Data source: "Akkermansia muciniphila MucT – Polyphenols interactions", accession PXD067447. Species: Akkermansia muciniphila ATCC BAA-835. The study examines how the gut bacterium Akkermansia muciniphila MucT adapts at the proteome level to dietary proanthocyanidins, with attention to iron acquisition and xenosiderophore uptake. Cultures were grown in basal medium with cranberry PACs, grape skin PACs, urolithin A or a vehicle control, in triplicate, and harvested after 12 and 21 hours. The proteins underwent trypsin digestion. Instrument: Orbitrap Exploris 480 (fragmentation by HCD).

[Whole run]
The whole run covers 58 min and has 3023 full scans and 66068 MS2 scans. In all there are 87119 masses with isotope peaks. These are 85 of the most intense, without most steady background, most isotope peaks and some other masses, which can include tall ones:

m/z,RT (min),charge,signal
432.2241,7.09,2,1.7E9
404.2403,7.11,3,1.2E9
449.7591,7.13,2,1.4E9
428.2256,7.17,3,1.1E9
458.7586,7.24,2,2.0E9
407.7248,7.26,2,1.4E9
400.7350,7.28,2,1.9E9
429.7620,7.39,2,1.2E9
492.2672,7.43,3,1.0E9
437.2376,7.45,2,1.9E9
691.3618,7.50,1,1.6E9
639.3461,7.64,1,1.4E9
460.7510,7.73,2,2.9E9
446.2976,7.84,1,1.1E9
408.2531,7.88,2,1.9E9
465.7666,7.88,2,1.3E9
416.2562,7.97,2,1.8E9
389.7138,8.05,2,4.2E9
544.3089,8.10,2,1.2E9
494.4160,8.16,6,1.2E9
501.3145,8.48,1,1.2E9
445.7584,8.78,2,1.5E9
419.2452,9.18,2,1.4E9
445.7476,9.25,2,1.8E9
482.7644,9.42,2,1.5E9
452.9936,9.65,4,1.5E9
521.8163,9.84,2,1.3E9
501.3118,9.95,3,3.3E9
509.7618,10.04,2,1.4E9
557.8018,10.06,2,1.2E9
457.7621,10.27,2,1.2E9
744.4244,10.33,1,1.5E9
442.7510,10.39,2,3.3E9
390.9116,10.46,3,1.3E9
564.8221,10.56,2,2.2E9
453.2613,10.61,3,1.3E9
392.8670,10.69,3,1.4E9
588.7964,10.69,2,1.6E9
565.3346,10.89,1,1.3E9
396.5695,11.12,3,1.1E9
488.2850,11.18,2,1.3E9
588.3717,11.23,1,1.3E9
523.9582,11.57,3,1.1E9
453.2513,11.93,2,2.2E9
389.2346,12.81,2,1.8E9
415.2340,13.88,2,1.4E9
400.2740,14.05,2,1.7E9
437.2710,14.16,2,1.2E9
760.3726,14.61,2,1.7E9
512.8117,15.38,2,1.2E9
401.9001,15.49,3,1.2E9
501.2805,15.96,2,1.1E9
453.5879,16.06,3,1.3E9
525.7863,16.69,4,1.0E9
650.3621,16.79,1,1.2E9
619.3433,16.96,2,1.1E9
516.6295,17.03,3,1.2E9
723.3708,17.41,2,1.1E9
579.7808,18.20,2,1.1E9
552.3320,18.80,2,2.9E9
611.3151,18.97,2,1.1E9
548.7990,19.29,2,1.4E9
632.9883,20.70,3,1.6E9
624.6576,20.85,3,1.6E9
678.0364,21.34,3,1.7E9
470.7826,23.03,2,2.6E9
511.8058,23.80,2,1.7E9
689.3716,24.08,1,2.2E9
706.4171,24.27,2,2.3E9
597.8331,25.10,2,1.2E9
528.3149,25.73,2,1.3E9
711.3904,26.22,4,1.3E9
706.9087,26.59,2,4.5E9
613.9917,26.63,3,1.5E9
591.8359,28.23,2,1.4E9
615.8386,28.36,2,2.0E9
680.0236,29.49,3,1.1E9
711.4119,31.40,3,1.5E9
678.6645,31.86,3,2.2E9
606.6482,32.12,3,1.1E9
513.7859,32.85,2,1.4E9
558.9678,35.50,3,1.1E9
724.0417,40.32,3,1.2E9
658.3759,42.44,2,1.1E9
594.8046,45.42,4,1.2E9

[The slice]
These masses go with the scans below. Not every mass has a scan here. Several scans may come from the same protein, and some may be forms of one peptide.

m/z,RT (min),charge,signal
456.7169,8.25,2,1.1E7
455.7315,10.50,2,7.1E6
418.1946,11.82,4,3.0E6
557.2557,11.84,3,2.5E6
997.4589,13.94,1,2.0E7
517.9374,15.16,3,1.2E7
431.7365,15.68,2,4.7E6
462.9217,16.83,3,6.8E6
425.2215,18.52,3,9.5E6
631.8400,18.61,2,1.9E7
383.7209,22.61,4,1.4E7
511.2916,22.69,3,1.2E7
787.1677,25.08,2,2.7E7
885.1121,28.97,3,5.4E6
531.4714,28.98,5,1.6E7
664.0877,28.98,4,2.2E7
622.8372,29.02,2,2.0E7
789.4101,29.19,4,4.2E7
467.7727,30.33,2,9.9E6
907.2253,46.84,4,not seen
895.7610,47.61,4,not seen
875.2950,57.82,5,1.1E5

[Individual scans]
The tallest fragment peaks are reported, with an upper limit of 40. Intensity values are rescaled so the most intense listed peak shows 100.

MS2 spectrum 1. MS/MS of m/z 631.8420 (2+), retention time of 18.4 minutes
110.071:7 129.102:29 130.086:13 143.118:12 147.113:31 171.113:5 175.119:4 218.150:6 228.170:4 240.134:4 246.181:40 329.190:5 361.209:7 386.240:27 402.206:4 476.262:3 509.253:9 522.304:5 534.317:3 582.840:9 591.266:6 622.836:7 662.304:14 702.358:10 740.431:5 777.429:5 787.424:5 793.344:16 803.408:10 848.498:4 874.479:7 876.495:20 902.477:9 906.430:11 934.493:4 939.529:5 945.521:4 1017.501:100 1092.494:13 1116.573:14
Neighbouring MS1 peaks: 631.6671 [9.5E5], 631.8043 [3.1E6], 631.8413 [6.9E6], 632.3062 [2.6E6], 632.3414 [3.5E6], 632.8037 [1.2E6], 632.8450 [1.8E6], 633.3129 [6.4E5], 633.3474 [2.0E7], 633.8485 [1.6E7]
Peptide: ATRFPETVDVK (99%)
From: ATPase associated with various cellular activities AAA_3 (Amuc_1781, B2UMP3)
What each peak is: y1 147.113; y2 246.181; y3 361.209; y7 787.424; y8 934.493; b3 329.190; b4 476.262; b6 702.358; b7 803.408; b7 2+ 402.206; b8 902.477; b9 1017.501; b9 2+ 509.253; b10 1116.573; y1-H2O 129.102; y1-NH3 130.086; y2-H2O 228.170; a8 874.479; precursor-H2O 2+ 622.836

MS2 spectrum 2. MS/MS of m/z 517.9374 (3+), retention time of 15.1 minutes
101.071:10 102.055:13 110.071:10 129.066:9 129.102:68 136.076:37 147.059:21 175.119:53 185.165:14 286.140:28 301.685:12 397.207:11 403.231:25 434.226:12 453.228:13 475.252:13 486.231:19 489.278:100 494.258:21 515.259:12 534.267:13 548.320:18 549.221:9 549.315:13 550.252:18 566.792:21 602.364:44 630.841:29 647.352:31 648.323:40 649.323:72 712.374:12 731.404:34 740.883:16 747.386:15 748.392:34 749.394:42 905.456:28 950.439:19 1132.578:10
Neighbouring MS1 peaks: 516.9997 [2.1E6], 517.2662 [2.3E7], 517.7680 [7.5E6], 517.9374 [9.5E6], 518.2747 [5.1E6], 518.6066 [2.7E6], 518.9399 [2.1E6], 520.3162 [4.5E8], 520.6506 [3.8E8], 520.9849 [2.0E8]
Peptide: AQGYEPLYLQQNK (30%)
From: ABC transporter ATP-binding/permease protein (AMLFYP55_02281, A0A6N2STJ3), if the peptide is right
What each peak is: y6 2+ 397.207; y9 1132.578; y9 2+ 566.792; y10 2+ 648.323; b5 549.221; imm Y 136.076

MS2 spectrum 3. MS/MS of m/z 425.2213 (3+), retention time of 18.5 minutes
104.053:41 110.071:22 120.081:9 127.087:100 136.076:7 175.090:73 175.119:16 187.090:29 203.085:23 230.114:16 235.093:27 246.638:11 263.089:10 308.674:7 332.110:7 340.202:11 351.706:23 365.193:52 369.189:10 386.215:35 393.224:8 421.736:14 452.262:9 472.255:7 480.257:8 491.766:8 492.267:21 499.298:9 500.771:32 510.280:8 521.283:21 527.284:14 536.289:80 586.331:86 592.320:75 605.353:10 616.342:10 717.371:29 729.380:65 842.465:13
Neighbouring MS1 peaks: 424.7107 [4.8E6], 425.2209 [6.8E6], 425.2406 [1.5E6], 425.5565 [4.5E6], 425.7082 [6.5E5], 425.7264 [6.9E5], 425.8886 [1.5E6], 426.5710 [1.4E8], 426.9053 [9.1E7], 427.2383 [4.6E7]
Peptide: AMAGTLHAQFAR (99%)
From: ATPase associated with various cellular activities AAA_3 (Amuc_1781, B2UMP3)
What each peak is: y1 175.119; y3 393.224; y4 521.283; y5 592.320; y6 729.380; y6 2+ 365.193; y7 842.465; y7 2+ 421.736; y8 2+ 472.255; y9 2+ 500.771; y10 2+ 536.289; b2 203.085; y9-H2O 2+ 491.766; y10-H2O 2+ 527.284; a2 175.090; internal AGT 230.114; imm M 104.053; imm H 110.071; imm F 120.081
Likely interfering peptide: MMSIPNR, charge 2, m/z 424.71; its peaks: b2 263.089; y3 386.215; y4 499.298; y5 586.331; y6 717.371

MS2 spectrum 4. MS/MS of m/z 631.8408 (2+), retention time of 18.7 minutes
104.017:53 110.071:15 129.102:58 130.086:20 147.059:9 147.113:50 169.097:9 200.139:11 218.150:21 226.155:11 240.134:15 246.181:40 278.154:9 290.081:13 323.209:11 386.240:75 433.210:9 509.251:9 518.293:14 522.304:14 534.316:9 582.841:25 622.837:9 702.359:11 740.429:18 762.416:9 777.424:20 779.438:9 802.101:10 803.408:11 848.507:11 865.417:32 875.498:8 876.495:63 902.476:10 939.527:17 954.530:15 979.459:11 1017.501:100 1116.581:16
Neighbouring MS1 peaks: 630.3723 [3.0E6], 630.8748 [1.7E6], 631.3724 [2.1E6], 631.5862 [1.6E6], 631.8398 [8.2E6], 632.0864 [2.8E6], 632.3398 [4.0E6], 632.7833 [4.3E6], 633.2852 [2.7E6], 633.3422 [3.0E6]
The same precursor as scan 1 and at about the same time. The peaks in common include that scan's b6, b7, b8, b9, b9 2+, b10, y1 and y2.
Peptide: ATRFPETVDVK (99%)
From: ATPase associated with various cellular activities AAA_3 (Amuc_1781, B2UMP3)
What each peak is: y1 147.113; y2 246.181; b6 702.359; b7 803.408; b8 902.476; b9 1017.501; b9 2+ 509.251; b10 1116.581; y1-H2O 129.102; y1-NH3 130.086; b5-H2O 2+ 278.154; precursor-H2O 2+ 622.837

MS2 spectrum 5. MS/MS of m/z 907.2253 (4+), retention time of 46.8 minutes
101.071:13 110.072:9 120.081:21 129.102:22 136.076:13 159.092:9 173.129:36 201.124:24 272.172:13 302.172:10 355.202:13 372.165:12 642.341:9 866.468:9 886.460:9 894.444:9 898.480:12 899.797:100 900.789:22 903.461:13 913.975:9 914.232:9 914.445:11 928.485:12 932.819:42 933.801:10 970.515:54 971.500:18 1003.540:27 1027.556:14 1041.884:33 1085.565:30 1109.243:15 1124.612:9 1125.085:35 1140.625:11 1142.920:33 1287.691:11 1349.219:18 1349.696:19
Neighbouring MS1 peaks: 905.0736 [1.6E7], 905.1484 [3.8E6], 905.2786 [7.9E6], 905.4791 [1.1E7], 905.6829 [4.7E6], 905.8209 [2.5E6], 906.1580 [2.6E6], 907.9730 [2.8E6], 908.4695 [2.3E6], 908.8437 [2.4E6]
Peptide: unknown

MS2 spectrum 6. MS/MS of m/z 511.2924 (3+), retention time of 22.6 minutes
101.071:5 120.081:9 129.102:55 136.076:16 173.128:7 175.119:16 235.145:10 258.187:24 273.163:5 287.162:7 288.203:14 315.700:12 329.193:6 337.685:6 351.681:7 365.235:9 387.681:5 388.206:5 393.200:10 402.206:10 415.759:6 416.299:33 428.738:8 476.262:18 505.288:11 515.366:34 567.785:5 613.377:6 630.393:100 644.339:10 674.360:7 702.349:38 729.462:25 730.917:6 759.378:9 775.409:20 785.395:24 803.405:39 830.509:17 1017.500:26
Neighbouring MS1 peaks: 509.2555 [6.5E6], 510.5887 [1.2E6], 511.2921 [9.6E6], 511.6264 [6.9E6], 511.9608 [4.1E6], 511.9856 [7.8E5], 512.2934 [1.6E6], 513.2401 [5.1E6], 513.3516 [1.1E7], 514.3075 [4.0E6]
Relative to scan 1, the neutral mass is about 269.19 Da heavier. Shared peaks include scan 1's b3, b4, b7, b7 2+ and b9. Moved by the same mass: that scan's y1 to 416.299 (y3 here), y2 to 515.366 (y4 here), y3 to 630.393 (y5 here).
Peptide: ATRFPETVDVKLR (99%)
From: ATPase associated with various cellular activities AAA_3 (Amuc_1781, B2UMP3)
What each peak is: y1 175.119; y2 288.203; y3 416.299; y4 515.366; y4 2+ 258.187; y5 630.393; y5 2+ 315.700; y6 729.462; y6 2+ 365.235; y7 830.509; y7 2+ 415.759; y12 2+ 730.917; b3 329.193; b4 476.262; b5 2+ 287.162; b6 2+ 351.681; b7 803.405; b7 2+ 402.206; b9 1017.500; b7-H2O 785.395; b7-H2O 2+ 393.200; a7 775.409; precursor-H2O 3+ 505.288; imm F 120.081

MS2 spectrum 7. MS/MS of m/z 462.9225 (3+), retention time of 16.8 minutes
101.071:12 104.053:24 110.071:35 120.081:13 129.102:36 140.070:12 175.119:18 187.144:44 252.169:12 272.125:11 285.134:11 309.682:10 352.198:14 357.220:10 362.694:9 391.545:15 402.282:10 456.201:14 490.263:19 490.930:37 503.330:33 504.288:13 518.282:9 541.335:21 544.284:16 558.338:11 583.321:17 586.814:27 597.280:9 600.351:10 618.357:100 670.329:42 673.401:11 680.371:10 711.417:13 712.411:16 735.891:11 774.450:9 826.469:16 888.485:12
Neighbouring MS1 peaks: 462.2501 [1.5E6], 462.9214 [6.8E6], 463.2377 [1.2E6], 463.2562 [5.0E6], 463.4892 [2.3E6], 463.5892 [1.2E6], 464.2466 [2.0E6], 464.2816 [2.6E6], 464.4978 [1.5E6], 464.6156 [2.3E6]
Peptide: TLHFNGVDTVRK (99%)
From: chitinase (Amuc_2164, B2UPU3)
What each peak is: y3 402.282; y4 503.330; y4 2+ 252.169; y5 618.357; y5 2+ 309.682; y7 774.450; y8 888.485; y9 2+ 518.282; y10 2+ 586.814; y10 3+ 391.545; b3 352.198; b6 670.329; y1-H2O 129.102; y5-H2O 600.351; a2 187.144; internal GVD 272.125; internal HF 285.134; internal HFNG 456.201; imm H 110.071; imm F 120.081

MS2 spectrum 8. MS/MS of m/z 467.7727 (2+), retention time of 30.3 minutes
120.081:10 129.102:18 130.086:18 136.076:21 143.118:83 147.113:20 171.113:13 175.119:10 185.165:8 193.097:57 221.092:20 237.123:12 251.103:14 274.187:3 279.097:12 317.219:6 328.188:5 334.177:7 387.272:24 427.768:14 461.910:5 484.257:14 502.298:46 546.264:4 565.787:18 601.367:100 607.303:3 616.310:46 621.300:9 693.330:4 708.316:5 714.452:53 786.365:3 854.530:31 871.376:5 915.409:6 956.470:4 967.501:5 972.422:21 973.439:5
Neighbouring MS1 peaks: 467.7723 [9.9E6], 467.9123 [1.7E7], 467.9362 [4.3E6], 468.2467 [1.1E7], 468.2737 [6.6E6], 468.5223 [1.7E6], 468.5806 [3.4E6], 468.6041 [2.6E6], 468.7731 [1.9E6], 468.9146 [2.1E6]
Peptide: GYIVDLVR (99%)
From: ATPase associated with various cellular activities AAA_3 (Amuc_1781, B2UMP3)
What each peak is: y1 175.119; y2 274.187; y3 387.272; y4 502.298; y5 601.367; y6 714.452; b2 221.092; b3 334.177; a2 193.097; internal IVD 328.188; imm Y 136.076

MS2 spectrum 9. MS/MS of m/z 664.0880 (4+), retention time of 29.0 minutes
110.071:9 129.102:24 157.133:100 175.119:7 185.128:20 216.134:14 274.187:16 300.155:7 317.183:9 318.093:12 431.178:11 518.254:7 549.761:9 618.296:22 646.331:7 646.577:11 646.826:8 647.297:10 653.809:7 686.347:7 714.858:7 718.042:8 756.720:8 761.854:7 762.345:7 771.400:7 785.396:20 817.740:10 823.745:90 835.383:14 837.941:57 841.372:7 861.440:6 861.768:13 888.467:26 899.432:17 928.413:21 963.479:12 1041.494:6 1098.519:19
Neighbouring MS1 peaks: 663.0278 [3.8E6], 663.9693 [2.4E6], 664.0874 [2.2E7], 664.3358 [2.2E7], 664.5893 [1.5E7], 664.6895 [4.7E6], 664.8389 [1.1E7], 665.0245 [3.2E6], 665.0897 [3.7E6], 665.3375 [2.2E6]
Peptide: AIDSDLLKKFSEAHGISGHEDEVR (99%)
From: Glutamyl aminopeptidase (Amuc_1103, B2UR44)
What each peak is: y1 175.119; y2 274.187; y4 518.254; y5 647.297; y7 841.372; y8 928.413; y9 1041.494; y10 1098.519; y10 2+ 549.761; y11 2+ 618.296; y12 2+ 653.809; y14 2+ 761.854; y15 2+ 835.383; y16 2+ 899.432; y17 2+ 963.479; y19 3+ 718.042; y21 3+ 785.396; y22 3+ 823.745; y23 3+ 861.440; y23 4+ 646.331; b2 185.128; b3 300.155; a2 157.133; internal DSD 318.093; internal IDSD 431.178; imm H 110.071; y23 4+ isotope 646.577; y23 4+ 2nd isotope 646.826; y23 3+ isotope 861.768

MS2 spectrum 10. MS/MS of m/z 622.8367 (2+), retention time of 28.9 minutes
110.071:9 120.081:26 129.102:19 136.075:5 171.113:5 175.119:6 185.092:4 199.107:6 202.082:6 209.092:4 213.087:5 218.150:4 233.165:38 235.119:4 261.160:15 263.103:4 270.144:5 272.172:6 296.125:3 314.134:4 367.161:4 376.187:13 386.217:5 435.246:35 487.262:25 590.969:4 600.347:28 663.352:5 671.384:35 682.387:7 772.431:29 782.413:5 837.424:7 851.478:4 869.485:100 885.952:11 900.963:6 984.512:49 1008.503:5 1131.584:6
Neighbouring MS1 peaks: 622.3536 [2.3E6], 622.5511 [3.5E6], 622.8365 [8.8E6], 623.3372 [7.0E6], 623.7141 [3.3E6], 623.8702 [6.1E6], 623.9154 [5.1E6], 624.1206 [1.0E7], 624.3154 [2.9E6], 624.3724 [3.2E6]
Peptide: LFDPTAITNPR (99%)
From: Glutamyl aminopeptidase (Amuc_1103, B2UR44)
What each peak is: y1 175.119; y2 272.172; y3 386.217; y4 487.262; y5 600.347; y6 671.384; y7 772.431; y8 869.485; y8 2+ 435.246; y9 984.512; y10 1131.584; b2 261.160; b3 376.187; y8-H2O 851.478; a2 233.165; internal PT-CO 171.113; internal DP-CO 185.092; internal PT 199.107; internal DP 213.087; internal FD 263.103; internal PTA 270.144; internal DPT-H2O 296.125; internal DPT 314.134; imm F 120.081

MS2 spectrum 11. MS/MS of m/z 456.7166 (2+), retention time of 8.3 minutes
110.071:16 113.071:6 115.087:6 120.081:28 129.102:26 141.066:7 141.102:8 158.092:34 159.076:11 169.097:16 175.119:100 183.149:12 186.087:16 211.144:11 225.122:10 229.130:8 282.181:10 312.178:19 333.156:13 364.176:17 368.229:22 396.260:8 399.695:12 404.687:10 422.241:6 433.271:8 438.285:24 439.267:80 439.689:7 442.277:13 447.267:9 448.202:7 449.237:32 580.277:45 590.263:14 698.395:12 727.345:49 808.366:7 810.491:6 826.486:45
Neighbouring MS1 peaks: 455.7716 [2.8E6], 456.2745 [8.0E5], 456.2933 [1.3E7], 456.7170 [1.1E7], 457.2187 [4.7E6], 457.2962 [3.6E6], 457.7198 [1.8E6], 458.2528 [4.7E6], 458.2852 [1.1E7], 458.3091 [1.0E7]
Peptide: NAFMHHR (99%)
From: ATPase associated with various cellular activities AAA_3 (Amuc_1781, B2UMP3)
What each peak is: y1 175.119; y2 312.178; y3 449.237; y4 580.277; y5 727.345; y5 2+ 364.176; y6 2+ 399.695; b2 186.087; b3 333.156; a2 158.092; precursor-NH3 2+ 448.202; imm H 110.071; imm F 120.081

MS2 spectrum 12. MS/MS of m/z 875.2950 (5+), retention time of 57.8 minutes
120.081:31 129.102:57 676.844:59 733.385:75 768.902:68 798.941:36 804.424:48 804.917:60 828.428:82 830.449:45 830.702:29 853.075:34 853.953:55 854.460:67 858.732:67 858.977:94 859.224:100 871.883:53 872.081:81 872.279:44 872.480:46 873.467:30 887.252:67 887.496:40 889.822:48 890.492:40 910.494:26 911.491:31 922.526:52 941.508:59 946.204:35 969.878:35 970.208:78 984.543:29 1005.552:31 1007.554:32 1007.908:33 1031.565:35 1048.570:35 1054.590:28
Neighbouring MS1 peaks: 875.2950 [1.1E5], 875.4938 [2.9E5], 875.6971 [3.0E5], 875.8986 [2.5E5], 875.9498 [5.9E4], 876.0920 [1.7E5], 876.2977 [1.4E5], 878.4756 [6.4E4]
Peptide: no peptide assigned

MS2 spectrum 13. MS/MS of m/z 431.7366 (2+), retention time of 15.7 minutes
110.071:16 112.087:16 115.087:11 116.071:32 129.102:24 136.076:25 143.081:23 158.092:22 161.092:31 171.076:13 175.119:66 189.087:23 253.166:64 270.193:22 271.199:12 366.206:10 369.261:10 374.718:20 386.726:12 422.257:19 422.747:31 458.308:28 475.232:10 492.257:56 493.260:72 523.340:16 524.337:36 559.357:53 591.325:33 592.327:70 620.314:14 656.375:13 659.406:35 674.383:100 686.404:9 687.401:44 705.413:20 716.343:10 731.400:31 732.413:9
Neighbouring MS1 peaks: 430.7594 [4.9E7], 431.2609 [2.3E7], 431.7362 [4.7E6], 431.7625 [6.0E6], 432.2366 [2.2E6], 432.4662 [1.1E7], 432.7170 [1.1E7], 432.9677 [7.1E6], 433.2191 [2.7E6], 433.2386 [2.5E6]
Peptide: STDTGLLR (85%)
From: CRISPR-associated endonuclease Cas1 (cas1, B2UP48)
What each peak is: y1 175.119; y4 458.308; y5 559.357; y6 674.383; b2 189.087; y1-NH3 158.092; y2-H2O 270.193; y6-H2O 656.375; b2-H2O 171.076; a2 161.092; imm R-NH3 112.087

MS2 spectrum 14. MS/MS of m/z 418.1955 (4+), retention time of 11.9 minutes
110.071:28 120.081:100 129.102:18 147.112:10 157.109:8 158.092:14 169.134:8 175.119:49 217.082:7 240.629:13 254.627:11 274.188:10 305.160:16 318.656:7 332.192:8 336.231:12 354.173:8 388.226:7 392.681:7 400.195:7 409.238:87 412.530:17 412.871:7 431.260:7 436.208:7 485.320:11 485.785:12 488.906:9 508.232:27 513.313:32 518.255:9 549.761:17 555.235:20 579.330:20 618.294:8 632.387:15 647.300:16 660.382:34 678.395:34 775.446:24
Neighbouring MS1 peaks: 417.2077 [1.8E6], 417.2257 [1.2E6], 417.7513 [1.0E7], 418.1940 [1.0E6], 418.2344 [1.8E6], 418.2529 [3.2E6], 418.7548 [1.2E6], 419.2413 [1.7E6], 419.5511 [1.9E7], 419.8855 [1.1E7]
Relative to scan 9, the neutral mass is about 983.57 Da lighter. Shared peaks include scan 9's y1, y2, y4, y5, y10 2+ and y11 2+.
Peptide: FSEAHGISGHEDEVR (99%)
From: Glutamyl aminopeptidase (Amuc_1103, B2UR44)
What each peak is: y1 175.119; y2 274.188; y4 518.255; y5 647.300; y6 2+ 392.681; y10 2+ 549.761; y11 2+ 618.294; y11 3+ 412.530; y12 3+ 436.208; y14 3+ 508.232; y1-H2O 157.109; y1-NH3 158.092; internal SE 217.082; imm H 110.071; imm F 120.081

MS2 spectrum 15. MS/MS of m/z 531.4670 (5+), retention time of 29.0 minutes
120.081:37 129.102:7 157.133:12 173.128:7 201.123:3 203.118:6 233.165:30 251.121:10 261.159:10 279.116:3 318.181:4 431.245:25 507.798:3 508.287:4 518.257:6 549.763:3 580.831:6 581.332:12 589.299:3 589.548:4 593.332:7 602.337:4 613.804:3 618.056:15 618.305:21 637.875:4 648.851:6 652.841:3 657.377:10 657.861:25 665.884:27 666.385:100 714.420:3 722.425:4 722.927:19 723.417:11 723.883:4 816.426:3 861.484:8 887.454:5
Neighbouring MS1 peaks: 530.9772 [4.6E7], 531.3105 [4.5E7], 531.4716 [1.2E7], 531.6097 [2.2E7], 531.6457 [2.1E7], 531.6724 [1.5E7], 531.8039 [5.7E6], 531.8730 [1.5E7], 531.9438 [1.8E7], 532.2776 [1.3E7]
Peptide: AIDSDLLKKFSEAHGISGHEDEVR (60%)
From: Glutamyl aminopeptidase (Amuc_1103, B2UR44), if the peptide is right
What each peak is: y4 518.257; y10 2+ 549.763; y4-NH3 2+ 251.121; a2 157.133; imm F 120.081

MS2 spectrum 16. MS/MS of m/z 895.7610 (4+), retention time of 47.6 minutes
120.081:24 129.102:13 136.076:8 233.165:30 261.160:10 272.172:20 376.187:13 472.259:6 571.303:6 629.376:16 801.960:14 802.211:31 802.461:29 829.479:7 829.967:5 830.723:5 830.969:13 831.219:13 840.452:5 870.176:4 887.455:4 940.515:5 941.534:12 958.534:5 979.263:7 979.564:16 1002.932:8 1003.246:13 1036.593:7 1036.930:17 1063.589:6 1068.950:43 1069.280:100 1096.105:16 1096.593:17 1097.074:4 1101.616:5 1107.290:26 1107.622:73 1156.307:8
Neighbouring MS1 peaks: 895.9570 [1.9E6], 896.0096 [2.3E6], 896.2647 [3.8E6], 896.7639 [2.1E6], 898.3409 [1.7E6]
Peptide: LFDPTAITNPRLAALAEKTALDAGIPFQLTVRR (60%)
From: Glutamyl aminopeptidase (Amuc_1103, B2UR44), if the peptide is right
What each peak is: y11 2+ 629.376; y15 2+ 829.479; y26 3+ 941.534; y29 3+ 1036.593; y30 3+ 1068.950; y30 4+ 801.960; y31 3+ 1107.290; y31 4+ 830.723; y32 3+ 1156.307; b2 261.160; b3 376.187; b21-NH3 2+ 1096.105; a2 233.165; imm F 120.081; y30 4+ isotope 802.211; y30 4+ 2nd isotope 802.461; y31 4+ isotope 830.969; y31 4+ 2nd isotope 831.219; y29 3+ isotope 1036.930; y30 3+ isotope 1069.280; y31 3+ isotope 1107.622

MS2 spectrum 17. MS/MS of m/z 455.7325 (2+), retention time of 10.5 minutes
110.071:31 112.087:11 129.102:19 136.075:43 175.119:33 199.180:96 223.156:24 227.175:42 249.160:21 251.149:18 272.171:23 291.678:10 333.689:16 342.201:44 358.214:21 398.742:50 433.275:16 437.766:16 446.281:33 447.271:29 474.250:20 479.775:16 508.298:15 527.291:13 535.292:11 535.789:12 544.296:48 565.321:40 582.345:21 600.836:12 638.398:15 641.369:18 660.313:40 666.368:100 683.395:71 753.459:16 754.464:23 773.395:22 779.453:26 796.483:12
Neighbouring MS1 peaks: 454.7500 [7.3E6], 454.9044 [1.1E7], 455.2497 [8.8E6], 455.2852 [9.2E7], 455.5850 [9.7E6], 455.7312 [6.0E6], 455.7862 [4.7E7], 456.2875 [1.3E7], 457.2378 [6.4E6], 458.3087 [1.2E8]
Peptide: HLADMPAR (99%)
From: CRISPR-associated endonuclease Cas1 (cas1, B2UP48)
What each peak is: y1 175.119; y4 474.250; y6 660.313; y7 773.395; b2 251.149; a2 223.156; imm H 110.071; imm R-NH3 112.087
Likely interfering peptide: LLTGPRPR, charge 2, m/z 455.29; its peaks: b2 227.175; y2 272.171; y5 582.345; b6 638.398; y6 683.395; y7 796.483

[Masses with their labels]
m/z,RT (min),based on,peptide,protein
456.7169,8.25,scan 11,NAFMHHR,ATPase associated with various cellular activities AAA_3 (B2UMP3)
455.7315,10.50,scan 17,HLADMPAR,cas1
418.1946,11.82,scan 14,FSEAHGISGHEDEVR,Glutamyl aminopeptidase (B2UR44)
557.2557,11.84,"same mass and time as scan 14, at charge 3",FSEAHGISGHEDEVR,Glutamyl aminopeptidase (B2UR44)
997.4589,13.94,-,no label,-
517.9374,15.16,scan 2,AQGYEPLYLQQNK (only a guess),"ABC transporter ATP-binding/permease protein (A0A6N2STJ3), if the peptide is right"
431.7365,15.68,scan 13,STDTGLLR,cas1
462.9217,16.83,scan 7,TLHFNGVDTVRK,chitinase (B2UPU3)
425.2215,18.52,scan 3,AMAGTLHAQFAR,ATPase associated with various cellular activities AAA_3 (B2UMP3)
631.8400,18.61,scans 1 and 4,ATRFPETVDVK,ATPase associated with various cellular activities AAA_3 (B2UMP3)
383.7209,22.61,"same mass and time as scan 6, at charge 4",ATRFPETVDVKLR,ATPase associated with various cellular activities AAA_3 (B2UMP3)
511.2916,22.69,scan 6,ATRFPETVDVKLR,ATPase associated with various cellular activities AAA_3 (B2UMP3)
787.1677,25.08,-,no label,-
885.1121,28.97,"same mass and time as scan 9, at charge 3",AIDSDLLKKFSEAHGISGHEDEVR,Glutamyl aminopeptidase (B2UR44)
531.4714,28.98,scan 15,AIDSDLLKKFSEAHGISGHEDEVR (uncertain),"Glutamyl aminopeptidase (B2UR44), if the peptide is right"
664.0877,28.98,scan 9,AIDSDLLKKFSEAHGISGHEDEVR,Glutamyl aminopeptidase (B2UR44)
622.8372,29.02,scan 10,LFDPTAITNPR,Glutamyl aminopeptidase (B2UR44)
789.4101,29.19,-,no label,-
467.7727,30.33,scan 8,GYIVDLVR,ATPase associated with various cellular activities AAA_3 (B2UMP3)
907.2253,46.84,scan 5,no label,-
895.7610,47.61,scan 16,LFDPTAITNPRLAALAEKTALDAGIPFQLTVRR (uncertain),"Glutamyl aminopeptidase (B2UR44), if the peptide is right"
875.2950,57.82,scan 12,no label,-

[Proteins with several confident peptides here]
- Scans 1, 3, 4, 6, 8 and 11: 5 peptides of ATPase associated with various cellular activities AAA_3 (Amuc_1781, B2UMP3). These scans cover residues 64-75, 232-252 and 274-280 of its 327 residues.
- Scans 9, 10 and 14: 3 peptides of Glutamyl aminopeptidase (Amuc_1103, B2UR44). These scans cover residues 2-25 and 260-270 of its 359 residues. Scans 15 and 16 may belong here too.
- Scans 13 and 17: 2 peptides of CRISPR-associated endonuclease Cas1 (cas1, B2UP48). These scans cover residues 84-99 of its 311 residues.